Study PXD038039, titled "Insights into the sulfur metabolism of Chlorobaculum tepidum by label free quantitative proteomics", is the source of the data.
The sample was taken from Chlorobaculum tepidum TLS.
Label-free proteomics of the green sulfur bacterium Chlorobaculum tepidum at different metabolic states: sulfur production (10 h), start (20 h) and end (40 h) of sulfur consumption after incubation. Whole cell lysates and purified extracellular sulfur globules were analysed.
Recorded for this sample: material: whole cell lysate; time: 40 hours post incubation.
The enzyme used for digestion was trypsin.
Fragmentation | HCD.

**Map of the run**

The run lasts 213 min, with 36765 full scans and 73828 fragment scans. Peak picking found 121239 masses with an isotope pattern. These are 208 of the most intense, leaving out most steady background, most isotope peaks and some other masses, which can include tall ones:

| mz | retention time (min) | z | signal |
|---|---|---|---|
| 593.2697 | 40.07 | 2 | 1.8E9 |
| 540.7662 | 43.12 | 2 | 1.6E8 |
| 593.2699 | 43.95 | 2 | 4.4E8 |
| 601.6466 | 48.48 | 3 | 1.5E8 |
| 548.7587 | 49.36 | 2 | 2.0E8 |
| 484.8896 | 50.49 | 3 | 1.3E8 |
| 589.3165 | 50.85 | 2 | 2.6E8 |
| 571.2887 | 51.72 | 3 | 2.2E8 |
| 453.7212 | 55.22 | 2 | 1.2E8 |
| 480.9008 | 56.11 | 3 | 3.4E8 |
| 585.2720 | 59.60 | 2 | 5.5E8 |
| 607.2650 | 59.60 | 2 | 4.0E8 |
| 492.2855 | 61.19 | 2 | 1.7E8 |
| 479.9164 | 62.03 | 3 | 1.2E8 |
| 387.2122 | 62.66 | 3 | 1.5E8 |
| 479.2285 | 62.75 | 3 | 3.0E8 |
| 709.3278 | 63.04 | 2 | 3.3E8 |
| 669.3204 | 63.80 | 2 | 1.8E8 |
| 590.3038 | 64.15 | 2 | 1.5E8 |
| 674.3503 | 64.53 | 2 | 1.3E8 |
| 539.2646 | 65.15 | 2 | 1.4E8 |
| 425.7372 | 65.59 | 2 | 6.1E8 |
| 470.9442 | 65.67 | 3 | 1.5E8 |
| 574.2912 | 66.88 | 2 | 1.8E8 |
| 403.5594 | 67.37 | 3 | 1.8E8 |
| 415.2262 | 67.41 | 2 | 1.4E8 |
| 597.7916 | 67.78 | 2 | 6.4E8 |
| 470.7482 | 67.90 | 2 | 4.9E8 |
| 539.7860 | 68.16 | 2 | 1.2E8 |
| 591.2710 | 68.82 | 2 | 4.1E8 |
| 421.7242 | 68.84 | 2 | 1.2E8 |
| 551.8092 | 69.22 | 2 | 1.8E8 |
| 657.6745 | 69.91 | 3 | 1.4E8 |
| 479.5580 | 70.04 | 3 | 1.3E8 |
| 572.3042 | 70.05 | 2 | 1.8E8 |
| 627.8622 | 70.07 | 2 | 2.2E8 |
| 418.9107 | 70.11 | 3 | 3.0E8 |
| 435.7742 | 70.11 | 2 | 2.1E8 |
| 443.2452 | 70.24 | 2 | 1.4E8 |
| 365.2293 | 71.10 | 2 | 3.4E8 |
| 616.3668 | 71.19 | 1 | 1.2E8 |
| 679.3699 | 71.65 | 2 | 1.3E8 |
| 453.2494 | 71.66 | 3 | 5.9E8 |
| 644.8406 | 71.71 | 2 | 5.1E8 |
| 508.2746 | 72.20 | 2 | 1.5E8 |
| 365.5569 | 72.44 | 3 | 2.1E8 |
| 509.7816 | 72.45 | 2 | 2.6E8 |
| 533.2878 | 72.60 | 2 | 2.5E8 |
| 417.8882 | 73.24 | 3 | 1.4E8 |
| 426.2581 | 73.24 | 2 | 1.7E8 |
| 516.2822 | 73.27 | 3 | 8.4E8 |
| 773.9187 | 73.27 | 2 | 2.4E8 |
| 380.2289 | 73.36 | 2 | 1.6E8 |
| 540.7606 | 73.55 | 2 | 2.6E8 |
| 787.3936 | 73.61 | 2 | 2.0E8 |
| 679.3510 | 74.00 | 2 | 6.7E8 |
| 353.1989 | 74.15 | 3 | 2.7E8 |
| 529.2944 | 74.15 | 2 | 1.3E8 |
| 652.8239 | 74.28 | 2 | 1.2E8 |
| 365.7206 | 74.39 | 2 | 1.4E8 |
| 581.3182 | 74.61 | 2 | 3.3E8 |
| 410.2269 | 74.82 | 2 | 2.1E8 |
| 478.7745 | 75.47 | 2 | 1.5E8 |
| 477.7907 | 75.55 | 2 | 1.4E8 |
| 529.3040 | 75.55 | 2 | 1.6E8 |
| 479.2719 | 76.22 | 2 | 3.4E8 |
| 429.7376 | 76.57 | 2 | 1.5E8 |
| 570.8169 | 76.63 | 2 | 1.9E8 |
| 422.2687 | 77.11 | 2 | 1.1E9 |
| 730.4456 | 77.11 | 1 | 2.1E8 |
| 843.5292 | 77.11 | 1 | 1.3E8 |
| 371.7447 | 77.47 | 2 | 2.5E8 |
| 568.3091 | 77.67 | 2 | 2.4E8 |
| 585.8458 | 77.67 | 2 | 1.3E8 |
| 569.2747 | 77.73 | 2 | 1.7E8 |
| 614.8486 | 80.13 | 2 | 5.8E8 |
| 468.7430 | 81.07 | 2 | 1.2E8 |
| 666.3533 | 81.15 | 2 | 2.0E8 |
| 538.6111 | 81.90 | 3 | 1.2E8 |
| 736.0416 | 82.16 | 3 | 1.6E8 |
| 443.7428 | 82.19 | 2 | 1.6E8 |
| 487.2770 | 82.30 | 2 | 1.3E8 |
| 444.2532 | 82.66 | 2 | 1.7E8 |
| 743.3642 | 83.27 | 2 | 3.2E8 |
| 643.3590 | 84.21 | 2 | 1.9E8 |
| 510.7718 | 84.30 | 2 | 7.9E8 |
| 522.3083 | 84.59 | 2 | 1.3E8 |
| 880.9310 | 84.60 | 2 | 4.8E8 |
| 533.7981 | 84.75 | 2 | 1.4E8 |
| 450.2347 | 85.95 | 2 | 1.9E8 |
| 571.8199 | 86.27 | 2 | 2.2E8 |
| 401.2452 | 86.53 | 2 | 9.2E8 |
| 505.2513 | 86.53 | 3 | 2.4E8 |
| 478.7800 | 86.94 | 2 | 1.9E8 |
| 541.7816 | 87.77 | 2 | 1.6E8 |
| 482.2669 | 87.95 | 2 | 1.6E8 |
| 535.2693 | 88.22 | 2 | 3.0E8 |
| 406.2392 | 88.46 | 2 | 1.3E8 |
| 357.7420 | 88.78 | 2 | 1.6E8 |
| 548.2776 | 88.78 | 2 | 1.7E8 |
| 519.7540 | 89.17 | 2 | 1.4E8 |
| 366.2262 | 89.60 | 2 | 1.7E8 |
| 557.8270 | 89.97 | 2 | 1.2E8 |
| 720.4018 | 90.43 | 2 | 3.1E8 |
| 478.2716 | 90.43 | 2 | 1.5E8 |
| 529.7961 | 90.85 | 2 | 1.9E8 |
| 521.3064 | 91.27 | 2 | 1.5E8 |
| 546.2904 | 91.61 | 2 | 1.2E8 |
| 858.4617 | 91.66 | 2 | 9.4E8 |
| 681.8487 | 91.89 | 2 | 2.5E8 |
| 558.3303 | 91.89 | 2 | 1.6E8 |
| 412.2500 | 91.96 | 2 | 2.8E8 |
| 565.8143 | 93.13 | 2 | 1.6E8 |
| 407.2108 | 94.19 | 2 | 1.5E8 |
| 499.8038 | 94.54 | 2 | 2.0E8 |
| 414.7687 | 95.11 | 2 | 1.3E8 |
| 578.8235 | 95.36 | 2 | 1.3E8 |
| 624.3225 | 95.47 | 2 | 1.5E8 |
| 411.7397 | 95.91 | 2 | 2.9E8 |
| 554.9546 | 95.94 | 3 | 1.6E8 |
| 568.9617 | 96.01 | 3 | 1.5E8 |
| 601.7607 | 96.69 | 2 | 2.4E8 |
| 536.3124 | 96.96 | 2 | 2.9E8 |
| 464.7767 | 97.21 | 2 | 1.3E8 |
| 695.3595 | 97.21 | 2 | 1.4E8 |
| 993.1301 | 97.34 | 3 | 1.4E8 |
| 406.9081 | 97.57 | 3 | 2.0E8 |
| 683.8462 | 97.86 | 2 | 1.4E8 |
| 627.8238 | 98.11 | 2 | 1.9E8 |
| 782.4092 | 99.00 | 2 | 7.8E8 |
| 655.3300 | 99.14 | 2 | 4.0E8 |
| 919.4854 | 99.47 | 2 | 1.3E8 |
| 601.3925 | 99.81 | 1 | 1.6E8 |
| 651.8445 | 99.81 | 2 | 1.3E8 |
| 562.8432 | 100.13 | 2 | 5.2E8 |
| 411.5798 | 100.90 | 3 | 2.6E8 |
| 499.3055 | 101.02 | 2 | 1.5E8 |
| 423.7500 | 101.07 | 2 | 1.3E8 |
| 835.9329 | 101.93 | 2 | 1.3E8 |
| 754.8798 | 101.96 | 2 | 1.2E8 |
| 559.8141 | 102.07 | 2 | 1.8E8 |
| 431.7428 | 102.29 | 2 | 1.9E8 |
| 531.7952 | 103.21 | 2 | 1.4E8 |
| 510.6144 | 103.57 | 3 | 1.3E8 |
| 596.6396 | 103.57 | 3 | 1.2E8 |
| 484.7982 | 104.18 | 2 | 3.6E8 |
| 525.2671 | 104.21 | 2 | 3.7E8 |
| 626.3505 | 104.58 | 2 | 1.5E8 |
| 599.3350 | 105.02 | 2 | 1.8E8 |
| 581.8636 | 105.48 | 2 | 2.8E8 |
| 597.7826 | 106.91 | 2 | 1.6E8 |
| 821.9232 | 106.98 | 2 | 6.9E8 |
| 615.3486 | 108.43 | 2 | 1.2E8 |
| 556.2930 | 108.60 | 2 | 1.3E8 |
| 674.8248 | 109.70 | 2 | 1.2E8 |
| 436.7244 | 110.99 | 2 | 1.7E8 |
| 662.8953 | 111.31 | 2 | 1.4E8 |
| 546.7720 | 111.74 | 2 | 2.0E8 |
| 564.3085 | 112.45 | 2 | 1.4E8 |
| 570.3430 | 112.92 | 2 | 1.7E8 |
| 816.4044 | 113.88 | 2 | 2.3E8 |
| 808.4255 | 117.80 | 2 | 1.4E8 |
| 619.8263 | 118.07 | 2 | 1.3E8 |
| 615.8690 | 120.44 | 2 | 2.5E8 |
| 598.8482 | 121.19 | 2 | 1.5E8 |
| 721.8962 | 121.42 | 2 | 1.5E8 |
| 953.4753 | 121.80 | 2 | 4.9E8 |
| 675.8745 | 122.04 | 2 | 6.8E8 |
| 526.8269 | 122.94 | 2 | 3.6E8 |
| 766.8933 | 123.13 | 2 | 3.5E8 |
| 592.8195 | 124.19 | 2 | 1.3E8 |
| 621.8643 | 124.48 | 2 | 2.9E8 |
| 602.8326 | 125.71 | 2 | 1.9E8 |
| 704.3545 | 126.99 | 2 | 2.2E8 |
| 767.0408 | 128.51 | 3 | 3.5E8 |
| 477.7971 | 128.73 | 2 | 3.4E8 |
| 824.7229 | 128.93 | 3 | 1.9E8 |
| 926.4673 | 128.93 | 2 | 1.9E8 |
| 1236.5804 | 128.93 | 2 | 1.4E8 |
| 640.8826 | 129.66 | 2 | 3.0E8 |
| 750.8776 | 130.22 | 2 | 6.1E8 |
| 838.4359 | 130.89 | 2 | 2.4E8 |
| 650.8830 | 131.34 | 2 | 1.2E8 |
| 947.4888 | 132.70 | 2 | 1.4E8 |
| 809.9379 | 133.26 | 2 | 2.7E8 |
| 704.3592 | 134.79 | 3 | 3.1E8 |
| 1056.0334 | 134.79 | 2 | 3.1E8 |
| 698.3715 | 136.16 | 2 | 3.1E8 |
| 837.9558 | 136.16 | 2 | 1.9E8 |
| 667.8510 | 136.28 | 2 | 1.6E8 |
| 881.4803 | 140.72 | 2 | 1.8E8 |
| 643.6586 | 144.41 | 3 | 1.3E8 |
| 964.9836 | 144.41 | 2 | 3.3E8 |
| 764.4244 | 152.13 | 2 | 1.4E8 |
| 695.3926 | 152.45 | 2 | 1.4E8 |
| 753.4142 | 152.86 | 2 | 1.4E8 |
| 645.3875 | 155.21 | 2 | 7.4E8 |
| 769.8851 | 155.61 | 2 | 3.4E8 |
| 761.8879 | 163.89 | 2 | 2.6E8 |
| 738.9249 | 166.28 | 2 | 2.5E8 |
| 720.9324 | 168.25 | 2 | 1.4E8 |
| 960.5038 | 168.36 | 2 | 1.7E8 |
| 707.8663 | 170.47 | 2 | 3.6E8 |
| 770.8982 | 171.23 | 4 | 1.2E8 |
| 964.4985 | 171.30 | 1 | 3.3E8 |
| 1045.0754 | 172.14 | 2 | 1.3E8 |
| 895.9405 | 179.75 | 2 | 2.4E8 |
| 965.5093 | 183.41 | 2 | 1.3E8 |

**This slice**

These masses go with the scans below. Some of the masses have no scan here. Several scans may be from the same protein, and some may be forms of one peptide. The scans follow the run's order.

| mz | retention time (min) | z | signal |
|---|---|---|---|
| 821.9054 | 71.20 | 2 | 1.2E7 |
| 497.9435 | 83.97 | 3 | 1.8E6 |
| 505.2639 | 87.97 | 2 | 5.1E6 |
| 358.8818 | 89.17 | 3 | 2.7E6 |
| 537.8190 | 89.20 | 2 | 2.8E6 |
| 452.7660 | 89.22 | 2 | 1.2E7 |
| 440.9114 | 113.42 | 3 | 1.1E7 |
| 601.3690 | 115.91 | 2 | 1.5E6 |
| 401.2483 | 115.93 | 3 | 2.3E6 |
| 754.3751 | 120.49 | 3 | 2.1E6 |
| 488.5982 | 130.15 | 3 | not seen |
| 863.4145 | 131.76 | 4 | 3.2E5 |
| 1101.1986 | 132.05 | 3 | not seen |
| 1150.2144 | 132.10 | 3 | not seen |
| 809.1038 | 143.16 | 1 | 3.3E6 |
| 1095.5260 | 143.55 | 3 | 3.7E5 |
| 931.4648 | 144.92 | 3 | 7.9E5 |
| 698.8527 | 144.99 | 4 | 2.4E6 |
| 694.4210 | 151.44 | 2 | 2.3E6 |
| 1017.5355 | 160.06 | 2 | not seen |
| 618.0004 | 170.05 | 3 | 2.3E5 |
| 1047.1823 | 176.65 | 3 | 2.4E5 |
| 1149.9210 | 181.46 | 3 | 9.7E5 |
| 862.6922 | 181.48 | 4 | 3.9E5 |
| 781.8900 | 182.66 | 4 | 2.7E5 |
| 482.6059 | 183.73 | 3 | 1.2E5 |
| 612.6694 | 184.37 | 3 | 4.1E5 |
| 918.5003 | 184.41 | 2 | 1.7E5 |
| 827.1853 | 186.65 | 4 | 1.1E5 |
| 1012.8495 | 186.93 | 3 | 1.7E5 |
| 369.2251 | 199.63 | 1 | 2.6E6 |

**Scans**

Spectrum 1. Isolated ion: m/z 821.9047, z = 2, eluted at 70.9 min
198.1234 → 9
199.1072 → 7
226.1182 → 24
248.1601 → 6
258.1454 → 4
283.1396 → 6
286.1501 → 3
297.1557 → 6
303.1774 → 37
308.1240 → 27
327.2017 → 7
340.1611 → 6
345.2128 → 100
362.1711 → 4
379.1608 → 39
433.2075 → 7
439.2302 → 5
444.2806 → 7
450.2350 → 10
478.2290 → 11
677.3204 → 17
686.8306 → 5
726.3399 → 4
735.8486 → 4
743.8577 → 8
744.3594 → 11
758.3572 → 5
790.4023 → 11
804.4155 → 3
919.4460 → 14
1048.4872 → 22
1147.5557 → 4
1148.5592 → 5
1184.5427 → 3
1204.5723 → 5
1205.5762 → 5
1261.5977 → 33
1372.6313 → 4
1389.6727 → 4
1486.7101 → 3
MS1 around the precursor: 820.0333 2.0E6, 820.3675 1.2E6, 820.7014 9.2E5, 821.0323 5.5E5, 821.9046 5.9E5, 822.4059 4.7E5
Peak labels: internal-PQG (283.1396), y2-NH3 (286.1501), y2 (303.1774), internal-PQGG (340.1611), b5 (439.2302), y6 (677.3204), y14(2+) (743.8577), y14(2+)+i (744.3594), y7 (790.4023), y8 (919.4460), y9 (1048.4872), y10 (1147.5557), y10+i (1148.5592), y11 (1204.5723), y11+i (1205.5762), y12 (1261.5977), y13-NH3 (1372.6313), y14 (1486.7101)
Putative peptide: GVPQGGVEEIGTTDQR
Estimated probability: 99%
From: DNA gyrase subunit B (gyrB, Q8KAA3)

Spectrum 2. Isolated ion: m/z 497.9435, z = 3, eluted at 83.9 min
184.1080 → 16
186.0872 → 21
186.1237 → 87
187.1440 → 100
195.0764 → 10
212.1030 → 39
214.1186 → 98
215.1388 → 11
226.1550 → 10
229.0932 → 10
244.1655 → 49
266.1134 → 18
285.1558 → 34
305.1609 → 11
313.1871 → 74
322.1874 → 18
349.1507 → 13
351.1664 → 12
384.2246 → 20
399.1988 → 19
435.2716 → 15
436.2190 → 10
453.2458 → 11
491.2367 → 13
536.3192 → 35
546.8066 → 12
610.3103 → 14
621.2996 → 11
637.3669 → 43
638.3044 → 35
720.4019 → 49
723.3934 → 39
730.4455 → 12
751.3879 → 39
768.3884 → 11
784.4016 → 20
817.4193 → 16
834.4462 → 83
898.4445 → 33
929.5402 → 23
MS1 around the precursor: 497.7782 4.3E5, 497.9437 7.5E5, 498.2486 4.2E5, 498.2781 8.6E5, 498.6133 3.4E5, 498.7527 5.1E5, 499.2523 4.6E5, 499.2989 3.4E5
Peak labels: y3(2+) (187.1440), b2 (215.1388), y9(2+) (546.8066), y6 (730.4455), y8 (929.5402)
Putative peptide: TLNAYAQKNDLLK
Estimated probability: 90%
From: DNA gyrase subunit B (gyrB, Q8KAA3)

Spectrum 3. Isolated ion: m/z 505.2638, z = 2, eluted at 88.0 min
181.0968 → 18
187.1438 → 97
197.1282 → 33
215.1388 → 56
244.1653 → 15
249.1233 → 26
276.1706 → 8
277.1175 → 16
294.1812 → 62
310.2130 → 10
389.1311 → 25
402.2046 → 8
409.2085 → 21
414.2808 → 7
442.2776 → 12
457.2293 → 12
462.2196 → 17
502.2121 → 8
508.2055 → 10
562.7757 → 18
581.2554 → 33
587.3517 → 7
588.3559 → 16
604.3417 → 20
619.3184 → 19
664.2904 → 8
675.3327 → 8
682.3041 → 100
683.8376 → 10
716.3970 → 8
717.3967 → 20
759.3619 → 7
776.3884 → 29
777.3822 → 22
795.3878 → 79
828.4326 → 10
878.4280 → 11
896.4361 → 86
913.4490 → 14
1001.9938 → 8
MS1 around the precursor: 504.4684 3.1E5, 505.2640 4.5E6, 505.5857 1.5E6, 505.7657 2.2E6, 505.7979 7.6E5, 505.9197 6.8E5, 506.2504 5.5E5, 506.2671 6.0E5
Peak labels: a2 (187.1438), b2-H2O (197.1282), b2 (215.1388), y2-H2O (276.1706), y2 (294.1812), b3-H2O (310.2130), internal-TGDD (389.1311), y3 (409.2085), y5 (581.2554), y6-H2O (664.2904), y6 (682.3041), y7-H2O (777.3822), y7 (795.3878), y8-H2O (878.4280), y8 (896.4361)
Putative peptide: ITLTGDDFK
Estimated probability: 99%
From: DNA gyrase subunit B (gyrB, Q8KAA3)

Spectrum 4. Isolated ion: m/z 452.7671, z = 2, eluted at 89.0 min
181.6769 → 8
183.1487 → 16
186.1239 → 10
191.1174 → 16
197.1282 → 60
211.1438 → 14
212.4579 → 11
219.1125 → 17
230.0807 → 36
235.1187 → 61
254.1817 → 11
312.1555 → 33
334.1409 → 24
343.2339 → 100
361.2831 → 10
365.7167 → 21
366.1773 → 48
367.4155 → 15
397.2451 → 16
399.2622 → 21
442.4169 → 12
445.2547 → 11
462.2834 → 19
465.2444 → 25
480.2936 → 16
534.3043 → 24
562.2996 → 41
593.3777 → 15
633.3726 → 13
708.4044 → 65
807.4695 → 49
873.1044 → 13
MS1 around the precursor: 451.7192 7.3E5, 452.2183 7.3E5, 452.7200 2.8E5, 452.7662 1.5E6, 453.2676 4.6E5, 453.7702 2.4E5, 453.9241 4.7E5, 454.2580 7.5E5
Peak labels: b2 (197.1282), internal-HP (235.1187), b3 (312.1555), y3 (343.2339), internal-DIH (366.1773), y4-H2O (462.2834), internal-VDIH (465.2444), y4 (480.2936), a5 (534.3043), b5 (562.2996), y5 (593.3777), y6 (708.4044), y7 (807.4695)
Putative peptide: PVDIHPVK
Estimated probability: 99%
From: DNA gyrase subunit B (gyrB, Q8KAA3)

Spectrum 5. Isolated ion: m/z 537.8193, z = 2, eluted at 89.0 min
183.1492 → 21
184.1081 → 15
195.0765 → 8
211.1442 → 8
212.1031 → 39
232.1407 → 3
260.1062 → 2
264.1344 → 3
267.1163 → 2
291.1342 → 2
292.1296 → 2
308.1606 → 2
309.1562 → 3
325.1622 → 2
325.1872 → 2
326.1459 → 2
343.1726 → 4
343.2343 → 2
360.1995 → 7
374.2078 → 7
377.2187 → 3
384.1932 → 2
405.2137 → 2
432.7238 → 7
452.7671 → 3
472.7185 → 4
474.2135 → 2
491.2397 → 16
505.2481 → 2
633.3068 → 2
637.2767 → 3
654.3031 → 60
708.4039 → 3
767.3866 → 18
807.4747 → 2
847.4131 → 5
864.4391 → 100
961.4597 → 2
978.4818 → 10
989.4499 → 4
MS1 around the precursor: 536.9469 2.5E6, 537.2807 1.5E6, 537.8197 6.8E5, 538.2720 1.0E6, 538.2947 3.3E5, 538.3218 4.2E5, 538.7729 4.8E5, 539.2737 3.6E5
Compared with scan 4, the neutral mass is about 170.10 Da heavier. The two peak together, so the shorter may have broken off the longer in the ion source. The peaks in common include that scan's y3, y6 and y7.
Peak labels: y3 (343.2343), y8(2+) (452.7671), y6 (708.4039), y7 (807.4747)
Putative peptide: GIPVDIHPVK
Estimated probability: 90%
From: DNA gyrase subunit B (gyrB, Q8KAA3)

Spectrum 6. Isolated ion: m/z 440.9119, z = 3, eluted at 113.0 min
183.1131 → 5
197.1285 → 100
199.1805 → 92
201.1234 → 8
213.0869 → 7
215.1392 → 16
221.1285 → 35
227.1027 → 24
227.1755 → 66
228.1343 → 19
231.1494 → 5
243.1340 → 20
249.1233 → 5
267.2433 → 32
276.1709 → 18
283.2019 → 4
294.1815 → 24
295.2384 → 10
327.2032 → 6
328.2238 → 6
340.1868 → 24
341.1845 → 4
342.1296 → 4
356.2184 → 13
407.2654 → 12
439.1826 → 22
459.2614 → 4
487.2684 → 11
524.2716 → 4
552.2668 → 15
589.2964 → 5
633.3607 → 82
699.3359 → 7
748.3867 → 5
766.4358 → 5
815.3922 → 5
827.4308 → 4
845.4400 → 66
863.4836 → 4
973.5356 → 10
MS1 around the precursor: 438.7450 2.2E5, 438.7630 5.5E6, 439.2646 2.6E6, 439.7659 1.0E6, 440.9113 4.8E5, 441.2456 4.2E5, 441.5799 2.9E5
Peak labels: b2-H2O (183.1131), b2 (201.1234), y2-H2O (276.1709), y2 (294.1815), internal-PEI (340.1868), internal-KPD (341.1845), internal-DPE (342.1296), y3 (407.2654), internal-PDPE (439.1826), b4-NH3 (459.2614), y8(2+) (487.2684), internal-PDPEI (552.2668), y5 (633.3607), internal-PDPEIF (699.3359), y6 (748.3867), y7-H2O (827.4308), y7 (845.4400), y8 (973.5356)
Putative peptide: VTFKPDPEIFK
Estimated probability: 99%
From: DNA gyrase subunit B (gyrB, Q8KAA3)

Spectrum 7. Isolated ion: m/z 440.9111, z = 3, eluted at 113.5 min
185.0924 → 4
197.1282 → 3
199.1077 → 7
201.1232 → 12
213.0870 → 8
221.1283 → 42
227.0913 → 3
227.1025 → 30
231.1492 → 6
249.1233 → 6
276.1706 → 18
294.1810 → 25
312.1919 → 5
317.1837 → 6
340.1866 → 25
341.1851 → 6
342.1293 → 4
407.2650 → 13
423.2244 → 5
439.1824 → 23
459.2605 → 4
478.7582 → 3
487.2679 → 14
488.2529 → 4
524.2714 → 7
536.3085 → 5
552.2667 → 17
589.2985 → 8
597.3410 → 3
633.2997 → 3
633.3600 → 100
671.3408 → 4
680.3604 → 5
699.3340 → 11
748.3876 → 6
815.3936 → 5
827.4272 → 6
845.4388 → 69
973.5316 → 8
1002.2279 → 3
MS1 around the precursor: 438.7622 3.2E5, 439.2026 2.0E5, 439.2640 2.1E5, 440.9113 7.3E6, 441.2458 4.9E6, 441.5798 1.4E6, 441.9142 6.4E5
The same precursor as scan 6. Recurring here: that scan's b2, y2, y3, y5, y6, y7, y8 and y8(2+).
Peak labels: internal-PD-CO (185.0924), internal-PE-CO (199.1077), b2 (201.1232), internal-PD (213.0870), internal-TF-CO (221.1283), internal-PE (227.1025), internal-TF (249.1233), y2-H2O (276.1706), y2 (294.1810), y5(2+) (317.1837), internal-PEI (340.1866), internal-DPE (342.1293), y3 (407.2650), y7(2+) (423.2244), internal-PDPE (439.1824), b4-NH3 (459.2605), y8-NH3(2+) (478.7582), y8(2+) (487.2679), internal-FKPD (488.2529), y4 (536.3085), internal-PDPEI (552.2667), y5 (633.3600), b6-NH3 (671.3408), internal-PDPEIF (699.3340), y6 (748.3876), y7-H2O (827.4272), y7 (845.4388), y8 (973.5316)
Putative peptide: VTFKPDPEIFK
Estimated probability: 99%
From: DNA gyrase subunit B (gyrB, Q8KAA3)

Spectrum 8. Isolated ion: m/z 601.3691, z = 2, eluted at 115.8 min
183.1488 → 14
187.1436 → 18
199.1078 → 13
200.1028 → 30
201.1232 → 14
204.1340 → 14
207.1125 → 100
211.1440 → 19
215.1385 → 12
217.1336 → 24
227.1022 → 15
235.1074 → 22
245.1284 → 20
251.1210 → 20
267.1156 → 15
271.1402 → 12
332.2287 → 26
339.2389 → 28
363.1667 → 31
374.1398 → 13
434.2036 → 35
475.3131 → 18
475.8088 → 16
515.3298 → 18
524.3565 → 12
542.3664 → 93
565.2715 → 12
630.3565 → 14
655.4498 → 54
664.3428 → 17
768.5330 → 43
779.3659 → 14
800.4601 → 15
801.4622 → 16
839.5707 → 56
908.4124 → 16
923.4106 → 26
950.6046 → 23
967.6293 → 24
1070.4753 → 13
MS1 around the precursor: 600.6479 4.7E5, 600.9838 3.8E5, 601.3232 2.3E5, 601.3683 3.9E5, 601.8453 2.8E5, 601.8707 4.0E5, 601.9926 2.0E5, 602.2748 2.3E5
Peak labels: internal-LP-CO (183.1488), internal-QA (200.1028), y2 (204.1340), a2 (207.1125), internal-LP (211.1440), b2 (235.1074), y3 (332.2287), internal-PLK (339.2389), b3 (363.1667), b4 (434.2036), y9-NH3(2+) (475.8088), y5 (542.3664), y6 (655.4498), y7 (768.5330), y8 (839.5707), y9-NH3 (950.6046), y9 (967.6293)
Putative peptide: SFQAILPLKGK
Estimated probability: 99%
From: DNA gyrase subunit B (gyrB, Q8KAA3)

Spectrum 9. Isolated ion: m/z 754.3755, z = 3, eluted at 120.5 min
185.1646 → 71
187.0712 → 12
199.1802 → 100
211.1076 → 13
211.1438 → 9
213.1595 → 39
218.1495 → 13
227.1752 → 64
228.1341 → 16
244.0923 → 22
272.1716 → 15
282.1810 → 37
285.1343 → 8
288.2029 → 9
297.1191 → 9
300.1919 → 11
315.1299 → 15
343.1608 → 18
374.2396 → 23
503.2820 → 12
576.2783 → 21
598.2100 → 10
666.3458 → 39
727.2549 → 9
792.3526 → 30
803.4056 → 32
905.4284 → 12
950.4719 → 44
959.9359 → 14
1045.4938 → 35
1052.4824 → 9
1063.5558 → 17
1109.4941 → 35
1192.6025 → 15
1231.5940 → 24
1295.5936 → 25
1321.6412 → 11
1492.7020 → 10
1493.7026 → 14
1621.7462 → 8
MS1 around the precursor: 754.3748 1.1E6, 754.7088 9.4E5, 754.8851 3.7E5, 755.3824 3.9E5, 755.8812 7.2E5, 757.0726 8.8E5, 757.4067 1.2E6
Peak labels: internal-IV-CO (185.1646), internal-DA (187.0712), a2 (199.1802), internal-IV (213.1595), b2 (227.1752), internal-VQ (228.1341), internal-QD (244.0923), internal-FH (285.1343), y3-NH3 (300.1919), internal-QDA (315.1299), internal-VQD (343.1608), y4 (374.2396), y5 (503.2820), y6 (666.3458), y7 (803.4056), y8 (950.4719), b10-NH3 (1052.4824), y9 (1063.5558), y10 (1192.6025), y11 (1321.6412), y13 (1492.7020), y13+i (1493.7026), y14 (1621.7462)
Putative peptide: IIVQDAEGNEEIFHYEGGLK
Estimated probability: 99%
From: DNA gyrase subunit B (gyrB, Q8KAA3)

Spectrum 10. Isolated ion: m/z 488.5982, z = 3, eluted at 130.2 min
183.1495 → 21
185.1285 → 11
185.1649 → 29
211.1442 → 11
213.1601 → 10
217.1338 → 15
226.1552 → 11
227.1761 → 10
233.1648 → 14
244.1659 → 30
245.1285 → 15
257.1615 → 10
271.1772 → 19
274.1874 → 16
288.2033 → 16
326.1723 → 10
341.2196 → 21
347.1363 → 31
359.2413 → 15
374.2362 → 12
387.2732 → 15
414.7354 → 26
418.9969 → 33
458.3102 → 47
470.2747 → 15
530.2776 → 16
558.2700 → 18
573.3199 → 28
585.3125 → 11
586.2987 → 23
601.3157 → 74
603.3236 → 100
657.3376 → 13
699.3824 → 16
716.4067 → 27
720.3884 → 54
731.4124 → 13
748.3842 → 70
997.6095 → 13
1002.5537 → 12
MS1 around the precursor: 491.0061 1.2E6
Peak labels: y2-NH3 (271.1772), y2 (288.2033), internal-RELA (470.2747), b4 (530.2776), a5 (573.3199), y5-H2O (585.3125), y5-NH3 (586.2987), b5 (601.3157), y5 (603.3236), y6-NH3 (699.3824), y6 (716.4067), a6 (720.3884), b6 (748.3842)
Putative peptide: MRELAFLNSNLR
Estimated probability: 90%
From: DNA gyrase subunit B (gyrB, Q8KAA3)

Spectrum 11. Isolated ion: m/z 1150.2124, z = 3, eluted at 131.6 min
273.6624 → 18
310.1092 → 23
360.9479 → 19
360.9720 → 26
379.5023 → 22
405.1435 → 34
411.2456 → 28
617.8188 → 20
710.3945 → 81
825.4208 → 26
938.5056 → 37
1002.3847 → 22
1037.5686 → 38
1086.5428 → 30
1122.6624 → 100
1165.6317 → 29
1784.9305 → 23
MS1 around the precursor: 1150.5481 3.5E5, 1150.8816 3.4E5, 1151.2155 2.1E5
Peak labels: b3 (405.1435), y3 (411.2456), y6 (710.3945), y7 (825.4208), y8 (938.5056), y9 (1037.5686), y10 (1165.6317), y16 (1784.9305)
Putative peptide: M(+15.99)QETDIQTAQNASTEYGATNIQVLDGIEHVR
Estimated probability: 90%
From: DNA gyrase subunit B (gyrB, Q8KAA3)

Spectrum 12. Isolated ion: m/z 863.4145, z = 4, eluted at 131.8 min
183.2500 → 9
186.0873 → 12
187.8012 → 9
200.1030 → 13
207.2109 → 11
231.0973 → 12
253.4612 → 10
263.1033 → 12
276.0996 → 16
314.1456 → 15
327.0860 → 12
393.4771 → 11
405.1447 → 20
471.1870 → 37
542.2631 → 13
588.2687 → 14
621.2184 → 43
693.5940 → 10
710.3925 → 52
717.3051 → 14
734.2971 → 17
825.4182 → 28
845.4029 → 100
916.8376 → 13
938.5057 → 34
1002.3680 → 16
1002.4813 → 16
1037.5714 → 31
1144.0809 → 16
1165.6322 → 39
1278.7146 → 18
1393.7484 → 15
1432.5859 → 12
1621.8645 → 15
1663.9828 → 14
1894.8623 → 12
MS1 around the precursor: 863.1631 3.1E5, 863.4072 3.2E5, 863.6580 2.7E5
Peak labels: internal-NA (186.0873), internal-AQ (200.1030), internal-ET (231.0973), b2 (276.0996), internal-AQN (314.1456), b3 (405.1447), b5 (621.2184), y6 (710.3925), b6 (734.2971), y7 (825.4182), y8 (938.5057), y9 (1037.5714), y10 (1165.6322), y11 (1278.7146), y15 (1621.8645)
Putative peptide: M(+15.99)QETDIQTAQNASTEYGATNIQVLDGIEHVR at M+2
Estimated probability: 90%
From: DNA gyrase subunit B (gyrB, Q8KAA3)

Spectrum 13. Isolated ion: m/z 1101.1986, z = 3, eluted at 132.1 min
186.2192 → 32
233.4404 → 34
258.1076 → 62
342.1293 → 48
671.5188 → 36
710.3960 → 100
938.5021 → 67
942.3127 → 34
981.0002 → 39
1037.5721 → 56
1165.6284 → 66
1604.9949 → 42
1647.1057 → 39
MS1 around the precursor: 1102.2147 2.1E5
Against scan 11, the neutral mass is about 147.04 Da lighter. Recurring here: that scan's y6, y8, y9 and y10. Moved by the same mass: that scan's b3 to 258.1076 (b2 here).
Peak labels: b2 (258.1076), b3-NH3 (342.1293), y6 (710.3960), y8 (938.5021), y9 (1037.5721), y10 (1165.6284)
Putative peptide: QETDIQTAQNASTEYGATNIQVLDGIEHVR
Estimated probability: 60%
From: DNA gyrase subunit B (gyrB, Q8KAA3), if the peptide is right

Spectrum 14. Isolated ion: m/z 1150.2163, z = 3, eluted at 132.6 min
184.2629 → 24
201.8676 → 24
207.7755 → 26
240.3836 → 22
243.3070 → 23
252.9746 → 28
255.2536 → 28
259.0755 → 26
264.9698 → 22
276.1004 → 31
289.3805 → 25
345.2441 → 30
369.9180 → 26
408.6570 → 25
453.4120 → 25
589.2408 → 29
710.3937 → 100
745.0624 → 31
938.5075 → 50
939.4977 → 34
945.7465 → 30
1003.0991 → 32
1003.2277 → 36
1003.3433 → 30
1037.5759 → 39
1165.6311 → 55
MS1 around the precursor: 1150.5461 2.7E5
Same precursor as scan 11. Recurring here: that scan's y6, y8, y9 and y10.
Peak labels: b2-NH3 (259.0755), b2 (276.1004), y6 (710.3937), y8 (938.5075), y9 (1037.5759), y10 (1165.6311)
Putative peptide: M(+15.99)QETDIQTAQNASTEYGATNIQVLDGIEHVR
Estimated probability: 60%
From: DNA gyrase subunit B (gyrB, Q8KAA3), if the peptide is right

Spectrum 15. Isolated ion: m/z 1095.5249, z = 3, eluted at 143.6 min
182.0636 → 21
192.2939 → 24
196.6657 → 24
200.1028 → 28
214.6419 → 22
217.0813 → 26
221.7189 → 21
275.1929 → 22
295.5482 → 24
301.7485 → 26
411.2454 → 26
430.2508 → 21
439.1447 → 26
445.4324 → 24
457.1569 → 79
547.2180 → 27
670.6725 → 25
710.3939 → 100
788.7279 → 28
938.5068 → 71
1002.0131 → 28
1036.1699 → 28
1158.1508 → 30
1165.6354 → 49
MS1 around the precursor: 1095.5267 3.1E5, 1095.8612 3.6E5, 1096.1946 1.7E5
Compared with scan 11, the neutral mass is about 164.06 Da lighter. Recurring here: that scan's y3, y6, y8 and y10.
Peak labels: internal-AQ (200.1028), internal-TD (217.0813), y3 (411.2454), b4-H2O (439.1447), b4 (457.1569), y6 (710.3939), y8 (938.5068), y10 (1165.6354)
Putative peptide: (-17.03)-QETDIQTAQNASTEYGATNIQVLDGIEHVR
Estimated probability: 60%
From: DNA gyrase subunit B (gyrB, Q8KAA3), if the peptide is right

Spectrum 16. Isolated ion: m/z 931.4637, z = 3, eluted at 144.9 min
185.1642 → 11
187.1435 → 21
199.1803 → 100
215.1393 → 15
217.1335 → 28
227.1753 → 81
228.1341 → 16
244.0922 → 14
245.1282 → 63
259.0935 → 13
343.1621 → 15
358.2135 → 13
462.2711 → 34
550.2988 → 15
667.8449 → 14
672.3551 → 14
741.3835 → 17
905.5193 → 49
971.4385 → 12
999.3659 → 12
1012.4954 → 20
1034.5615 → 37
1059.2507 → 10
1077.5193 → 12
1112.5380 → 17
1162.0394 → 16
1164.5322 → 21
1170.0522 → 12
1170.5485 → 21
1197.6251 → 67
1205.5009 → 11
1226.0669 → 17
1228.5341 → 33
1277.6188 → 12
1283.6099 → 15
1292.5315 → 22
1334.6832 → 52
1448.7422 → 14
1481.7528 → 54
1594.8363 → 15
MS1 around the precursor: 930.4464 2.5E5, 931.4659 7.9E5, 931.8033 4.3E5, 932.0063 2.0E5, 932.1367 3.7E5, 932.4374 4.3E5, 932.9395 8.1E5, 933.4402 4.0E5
Compared with scan 9, the neutral mass is about 531.26 Da heavier. Recurring here: that scan's b2. Shifted by that mass: scan 9's y4 to 905.5193 (y8 here), y5 to 1034.5615 (y9 here), y6 to 1197.6251 (y10 here), y7 to 1334.6832 (y11 here), y8 to 1481.7528 (y12 here).
Peak labels: a2 (199.1803), b2 (227.1753), internal-VQ (228.1341), internal-QD (244.0922), internal-EE (259.0935), internal-VQD (343.1621), y4 (550.2988), y11(2+) (667.8449), y12(2+) (741.3835), y8 (905.5193), y17(2+) (1012.4954), y9 (1034.5615), y19(2+) (1112.5380), y20(2+) (1170.0522), y20(2+)+i (1170.5485), y10 (1197.6251), y22(2+) (1283.6099), y11 (1334.6832), y12 (1481.7528), y13 (1594.8363)
Putative peptide: IIVQDAEGNEEIFHYEGGLKEFVR
Estimated probability: 90%
From: DNA gyrase subunit B (gyrB, Q8KAA3)

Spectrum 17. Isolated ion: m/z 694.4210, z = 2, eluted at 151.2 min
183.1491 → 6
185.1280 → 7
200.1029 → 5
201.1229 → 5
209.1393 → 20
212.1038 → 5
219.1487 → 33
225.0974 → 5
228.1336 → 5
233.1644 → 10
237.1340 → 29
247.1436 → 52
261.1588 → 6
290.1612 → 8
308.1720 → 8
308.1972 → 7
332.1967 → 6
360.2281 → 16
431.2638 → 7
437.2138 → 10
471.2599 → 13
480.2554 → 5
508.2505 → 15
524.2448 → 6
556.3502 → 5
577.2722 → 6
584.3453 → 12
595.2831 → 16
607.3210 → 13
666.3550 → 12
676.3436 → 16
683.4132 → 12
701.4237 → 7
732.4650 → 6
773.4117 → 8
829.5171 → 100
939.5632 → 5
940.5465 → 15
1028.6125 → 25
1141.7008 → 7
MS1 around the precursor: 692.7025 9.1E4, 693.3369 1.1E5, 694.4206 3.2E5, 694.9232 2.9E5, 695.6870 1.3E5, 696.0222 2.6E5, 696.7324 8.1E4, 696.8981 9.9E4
Peak labels: internal-IA (185.1280), internal-AQ (200.1029), a2 (219.1487), internal-FI-CO (233.1644), b2 (247.1436), internal-FI (261.1588), internal-PPL (308.1972), internal-FIA (332.1967), b3 (360.2281), b4 (431.2638), internal-PPLY (471.2599), internal-PPLYL (584.3453), internal-PPLYLV (683.4132), y6 (732.4650), y7 (829.5171), y8-NH3 (940.5465), y9 (1028.6125), y10 (1141.7008)
Putative peptide: VFIAQPPLYLVK
Estimated probability: 90%
From: DNA gyrase subunit B (gyrB, Q8KAA3)

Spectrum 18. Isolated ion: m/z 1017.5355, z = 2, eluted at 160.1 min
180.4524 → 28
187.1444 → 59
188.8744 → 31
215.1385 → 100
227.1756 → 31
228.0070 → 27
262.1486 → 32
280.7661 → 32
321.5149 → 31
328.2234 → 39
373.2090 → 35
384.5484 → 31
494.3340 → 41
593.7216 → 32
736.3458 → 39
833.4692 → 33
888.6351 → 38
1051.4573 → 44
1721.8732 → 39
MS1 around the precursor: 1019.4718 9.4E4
Peak labels: a2 (187.1444), b2 (215.1385), internal-II (227.1756), b3 (328.2234), y3 (373.2090), b5-H2O (494.3340), y6 (736.3458), y9 (1051.4573)
Putative peptide: TIILALGTSIGEEEFSPEK
Estimated probability: 90%
From: DNA gyrase subunit B (gyrB, Q8KAA3)

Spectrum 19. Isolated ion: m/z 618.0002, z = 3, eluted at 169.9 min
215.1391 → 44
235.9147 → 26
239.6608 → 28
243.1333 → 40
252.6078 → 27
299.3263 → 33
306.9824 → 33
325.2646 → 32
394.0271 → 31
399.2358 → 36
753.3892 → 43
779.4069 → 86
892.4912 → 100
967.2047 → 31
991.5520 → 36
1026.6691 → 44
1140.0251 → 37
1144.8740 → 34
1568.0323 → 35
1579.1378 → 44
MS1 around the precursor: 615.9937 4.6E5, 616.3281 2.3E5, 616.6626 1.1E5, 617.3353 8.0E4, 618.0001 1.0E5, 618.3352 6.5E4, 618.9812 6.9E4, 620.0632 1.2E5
Peak labels: y8 (779.4069), y9 (892.4912), y10 (991.5520)
Putative peptide: SALELVM(+15.99)TVIGAGGKFDK
Estimated probability: 60%
From: DNA gyrase subunit B (gyrB, Q8KAA3), if the peptide is right

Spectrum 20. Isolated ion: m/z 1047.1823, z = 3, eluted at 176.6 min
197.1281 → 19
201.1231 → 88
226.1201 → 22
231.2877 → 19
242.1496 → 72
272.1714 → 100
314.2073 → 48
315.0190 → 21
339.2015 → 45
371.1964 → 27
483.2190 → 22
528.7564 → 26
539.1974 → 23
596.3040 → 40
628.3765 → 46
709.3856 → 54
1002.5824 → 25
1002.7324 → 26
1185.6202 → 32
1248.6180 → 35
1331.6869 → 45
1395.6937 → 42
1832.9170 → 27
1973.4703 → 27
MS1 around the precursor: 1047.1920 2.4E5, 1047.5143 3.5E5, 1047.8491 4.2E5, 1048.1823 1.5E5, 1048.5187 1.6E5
Peak labels: b2 (201.1231), y2 (272.1714), b3 (314.2073), y5 (628.3765), y11 (1248.6180), y12-CH4SO (1331.6869), y12 (1395.6937)
Putative peptide: SLLQVTVENAM(+15.99)EADQVFSTLM(+15.99)GDKVEPR
Estimated probability: 60%
From: DNA gyrase subunit B (gyrB, Q8KAA3), if the peptide is right

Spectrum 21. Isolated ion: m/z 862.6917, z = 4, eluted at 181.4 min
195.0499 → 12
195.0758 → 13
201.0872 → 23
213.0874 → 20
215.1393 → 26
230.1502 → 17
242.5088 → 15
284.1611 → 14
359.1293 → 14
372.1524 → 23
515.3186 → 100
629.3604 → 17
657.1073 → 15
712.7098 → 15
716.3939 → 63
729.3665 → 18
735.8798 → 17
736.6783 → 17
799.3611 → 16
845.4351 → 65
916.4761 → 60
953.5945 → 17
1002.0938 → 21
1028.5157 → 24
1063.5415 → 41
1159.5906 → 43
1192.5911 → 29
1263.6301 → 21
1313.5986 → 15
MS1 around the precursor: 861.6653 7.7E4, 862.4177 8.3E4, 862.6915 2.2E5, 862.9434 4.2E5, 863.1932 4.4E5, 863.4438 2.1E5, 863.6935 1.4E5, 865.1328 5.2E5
Peak labels: internal-AE (201.0872), internal-TI (215.1393), b2 (230.1502), internal-NEQ (372.1524), y5 (515.3186), y6 (629.3604), y7 (716.3939), b14-H2O(2+) (735.8798), y8 (845.4351), y9 (916.4761), y10 (1063.5415), b11 (1159.5906), y11 (1192.5911), y12 (1263.6301)
Putative peptide: TKLGNSETQSIVETIVNEQLAEFAESNPGTLK
Estimated probability: 90%
From: DNA gyrase subunit B (gyrB, Q8KAA3)

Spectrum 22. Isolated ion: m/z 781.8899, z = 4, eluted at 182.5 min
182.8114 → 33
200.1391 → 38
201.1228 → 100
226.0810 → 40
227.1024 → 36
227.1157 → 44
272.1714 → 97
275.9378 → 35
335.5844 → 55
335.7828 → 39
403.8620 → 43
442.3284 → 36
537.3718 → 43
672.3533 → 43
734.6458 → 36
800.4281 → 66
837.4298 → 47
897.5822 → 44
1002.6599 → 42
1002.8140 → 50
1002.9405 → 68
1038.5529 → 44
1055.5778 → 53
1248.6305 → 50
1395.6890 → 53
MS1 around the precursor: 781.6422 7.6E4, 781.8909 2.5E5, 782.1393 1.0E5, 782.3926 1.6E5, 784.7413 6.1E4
Peak labels: b2 (201.1228), y2 (272.1714), y7 (800.4281), b10-NH3 (1038.5529), b10 (1055.5778), y11 (1248.6305), y12 (1395.6890)
Putative peptide: SLLQVTVENAMEADQVFSTLM(+15.99)GDKVEPR at M+1
Estimated probability: 60%
From: DNA gyrase subunit B (gyrB, Q8KAA3), if the peptide is right

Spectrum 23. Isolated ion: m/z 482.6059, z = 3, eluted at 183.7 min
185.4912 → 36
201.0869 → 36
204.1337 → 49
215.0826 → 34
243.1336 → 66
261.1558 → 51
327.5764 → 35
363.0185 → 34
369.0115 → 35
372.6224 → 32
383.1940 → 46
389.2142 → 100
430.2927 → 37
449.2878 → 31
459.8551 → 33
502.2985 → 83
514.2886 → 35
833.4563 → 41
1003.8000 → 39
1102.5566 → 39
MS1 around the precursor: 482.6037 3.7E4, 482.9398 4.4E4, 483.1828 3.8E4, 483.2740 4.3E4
Peak labels: y2 (204.1337), internal-LE (243.1336), y3 (261.1558), b4-H2O (383.1940), y5 (389.2142), y6 (502.2985), b5 (514.2886), y9 (833.4563)
Putative peptide: SALELVMTVIGAGGK
Estimated probability: 90%
From: DNA gyrase subunit B (gyrB, Q8KAA3)

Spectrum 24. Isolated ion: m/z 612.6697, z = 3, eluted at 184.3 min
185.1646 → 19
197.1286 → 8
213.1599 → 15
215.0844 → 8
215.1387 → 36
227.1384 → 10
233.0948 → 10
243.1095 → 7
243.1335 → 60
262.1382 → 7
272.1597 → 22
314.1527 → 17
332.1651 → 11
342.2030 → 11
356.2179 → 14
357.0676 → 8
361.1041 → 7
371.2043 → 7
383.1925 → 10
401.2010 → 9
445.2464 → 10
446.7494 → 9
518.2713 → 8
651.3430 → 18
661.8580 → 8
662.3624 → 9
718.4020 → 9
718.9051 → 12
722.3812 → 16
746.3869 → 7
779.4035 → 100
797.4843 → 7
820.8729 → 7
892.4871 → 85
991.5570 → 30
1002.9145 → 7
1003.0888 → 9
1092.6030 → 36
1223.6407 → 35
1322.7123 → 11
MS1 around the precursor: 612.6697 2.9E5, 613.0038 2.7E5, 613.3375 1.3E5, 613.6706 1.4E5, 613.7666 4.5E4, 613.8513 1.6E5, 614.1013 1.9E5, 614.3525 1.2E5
Relative to scan 23, the neutral mass is about 390.19 Da heavier. Moved by the same mass: that scan's y3 to 651.3430 (y6 here), y5 to 779.4035 (y8 here), y6 to 892.4871 (y9 here), y9 to 1223.6407 (y12 here).
Peak labels: internal-LV-CO (185.1646), internal-LV (213.1599), internal-MT-H2O (215.0844), internal-LE-CO (215.1387), internal-MT (233.0948), internal-GAGG (243.1095), internal-LE (243.1335), y2 (262.1382), b3 (272.1597), internal-VMT-H2O (314.1527), internal-VMT (332.1651), internal-ELV (342.2030), internal-LEL (356.2179), b4-H2O (383.1925), b4 (401.2010), internal-LVMT (445.2464), y9(2+) (446.7494), y6 (651.3430), y13(2+) (661.8580), y13(2+)+i (662.3624), y14(2+) (718.4020), y14(2+)+i (718.9051), y7 (722.3812), y8 (779.4035), y9 (892.4871), y10 (991.5570), y11 (1092.6030), y12 (1223.6407), y13 (1322.7123)
Putative peptide: SALELVMTVIGAGGKFDK
Estimated probability: 99%
From: DNA gyrase subunit B (gyrB, Q8KAA3)

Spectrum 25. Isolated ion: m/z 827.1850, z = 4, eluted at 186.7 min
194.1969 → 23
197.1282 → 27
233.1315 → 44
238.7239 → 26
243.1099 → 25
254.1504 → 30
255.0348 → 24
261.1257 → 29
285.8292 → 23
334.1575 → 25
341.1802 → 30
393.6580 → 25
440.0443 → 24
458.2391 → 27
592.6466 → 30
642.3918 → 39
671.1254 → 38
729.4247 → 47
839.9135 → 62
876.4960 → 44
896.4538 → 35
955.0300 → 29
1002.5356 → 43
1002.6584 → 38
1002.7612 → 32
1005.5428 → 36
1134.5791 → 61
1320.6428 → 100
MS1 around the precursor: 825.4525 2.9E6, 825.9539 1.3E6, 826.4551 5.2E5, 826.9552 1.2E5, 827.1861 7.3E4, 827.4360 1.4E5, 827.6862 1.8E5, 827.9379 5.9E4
Peak labels: b2-CH4SO (197.1282), a2 (233.1315), b2 (261.1257), y5 (642.3918), y6 (729.4247), y15(2+) (839.9135), y7 (876.4960), y16(2+) (896.4538), y8 (1005.5428), y9 (1134.5791), y11 (1320.6428)
Putative peptide: M(+15.99)LENEEIKTIILALGTSIGEEEFSPEKLR
Estimated probability: 90%
From: DNA gyrase subunit B (gyrB, Q8KAA3)

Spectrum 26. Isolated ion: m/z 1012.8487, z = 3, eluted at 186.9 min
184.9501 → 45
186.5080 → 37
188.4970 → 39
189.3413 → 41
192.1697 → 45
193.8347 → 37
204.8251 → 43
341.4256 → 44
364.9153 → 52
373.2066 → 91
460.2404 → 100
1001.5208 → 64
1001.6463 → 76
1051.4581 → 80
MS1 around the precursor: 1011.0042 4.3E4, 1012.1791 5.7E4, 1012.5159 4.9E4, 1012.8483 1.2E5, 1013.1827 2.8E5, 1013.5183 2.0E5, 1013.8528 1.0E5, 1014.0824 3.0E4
Relative to scan 25, the neutral mass is about 269.19 Da lighter. Shifted by that mass: scan 25's y5 to 373.2066 (y3 here), y6 to 460.2404 (y4 here), y11 to 1051.4581 (y9 here).
Peak labels: y3 (373.2066), y4 (460.2404), y9 (1051.4581)
Putative peptide: M(+15.99)LENEEIKTIILALGTSIGEEEFSPEK
Estimated probability: 60%
From: DNA gyrase subunit B (gyrB, Q8KAA3), if the peptide is right

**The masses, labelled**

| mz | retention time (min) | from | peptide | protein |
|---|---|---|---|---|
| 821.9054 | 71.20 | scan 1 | GVPQGGVEEIGTTDQR | gyrB |
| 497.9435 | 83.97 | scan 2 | TLNAYAQKNDLLK | gyrB |
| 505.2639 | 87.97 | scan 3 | ITLTGDDFK | gyrB |
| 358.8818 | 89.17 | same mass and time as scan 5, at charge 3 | GIPVDIHPVK | gyrB |
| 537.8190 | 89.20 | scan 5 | GIPVDIHPVK | gyrB |
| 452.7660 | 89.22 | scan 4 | PVDIHPVK | gyrB |
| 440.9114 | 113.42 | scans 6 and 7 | VTFKPDPEIFK | gyrB |
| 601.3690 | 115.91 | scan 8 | SFQAILPLKGK | gyrB |
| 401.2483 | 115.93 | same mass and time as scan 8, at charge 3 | SFQAILPLKGK | gyrB |
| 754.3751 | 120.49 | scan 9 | IIVQDAEGNEEIFHYEGGLK | gyrB |
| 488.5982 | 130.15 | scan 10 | MRELAFLNSNLR | gyrB |
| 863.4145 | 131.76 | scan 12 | M(+15.99)QETDIQTAQNASTEYGATNIQVLDGIEHVR at M+2 | gyrB |
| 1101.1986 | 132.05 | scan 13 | QETDIQTAQNASTEYGATNIQVLDGIEHVR (uncertain) | gyrB, if the peptide is right |
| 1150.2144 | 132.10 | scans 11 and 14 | M(+15.99)QETDIQTAQNASTEYGATNIQVLDGIEHVR | gyrB |
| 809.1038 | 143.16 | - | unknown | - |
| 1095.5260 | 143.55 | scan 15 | (-17.03)-QETDIQTAQNASTEYGATNIQVLDGIEHVR (uncertain) | gyrB, if the peptide is right |
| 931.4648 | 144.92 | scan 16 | IIVQDAEGNEEIFHYEGGLKEFVR | gyrB |
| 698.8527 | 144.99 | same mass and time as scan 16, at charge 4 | IIVQDAEGNEEIFHYEGGLKEFVR | gyrB |
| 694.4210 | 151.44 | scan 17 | VFIAQPPLYLVK | gyrB |
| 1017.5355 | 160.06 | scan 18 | TIILALGTSIGEEEFSPEK | gyrB |
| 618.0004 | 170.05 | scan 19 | SALELVM(+15.99)TVIGAGGKFDK (uncertain) | gyrB, if the peptide is right |
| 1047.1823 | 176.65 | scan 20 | SLLQVTVENAM(+15.99)EADQVFSTLM(+15.99)GDKVEPR (uncertain) | gyrB, if the peptide is right |
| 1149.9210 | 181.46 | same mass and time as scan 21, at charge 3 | TKLGNSETQSIVETIVNEQLAEFAESNPGTLK | gyrB |
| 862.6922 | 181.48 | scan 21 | TKLGNSETQSIVETIVNEQLAEFAESNPGTLK | gyrB |
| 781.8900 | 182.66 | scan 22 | SLLQVTVENAMEADQVFSTLM(+15.99)GDKVEPR at M+1 (uncertain) | gyrB, if the peptide is right |
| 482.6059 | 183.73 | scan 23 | SALELVMTVIGAGGK | gyrB |
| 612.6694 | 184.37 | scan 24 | SALELVMTVIGAGGKFDK | gyrB |
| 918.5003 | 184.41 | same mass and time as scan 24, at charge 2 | SALELVMTVIGAGGKFDK | gyrB |
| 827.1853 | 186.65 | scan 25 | M(+15.99)LENEEIKTIILALGTSIGEEEFSPEKLR | gyrB |
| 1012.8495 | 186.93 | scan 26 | M(+15.99)LENEEIKTIILALGTSIGEEEFSPEK (uncertain) | gyrB, if the peptide is right |
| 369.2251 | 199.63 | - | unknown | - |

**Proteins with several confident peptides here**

- Scans 1, 2, 3, 4, 5, 6, 7, 8, 9, 10, 11, 12, 16, 17, 18, 21, 23, 24 and 25: 17 peptides of DNA gyrase subunit B (gyrB, Q8KAA3). These scans cover residues 1-31, 87-96, 99-116, 158-173, 177-187, 200-235, 300-312, 316-324, 346-377, 447-457, 469-497 and 535-546 of its 647 residues. Scans 13, 14, 15, 19, 20, 22 and 26 may belong here too.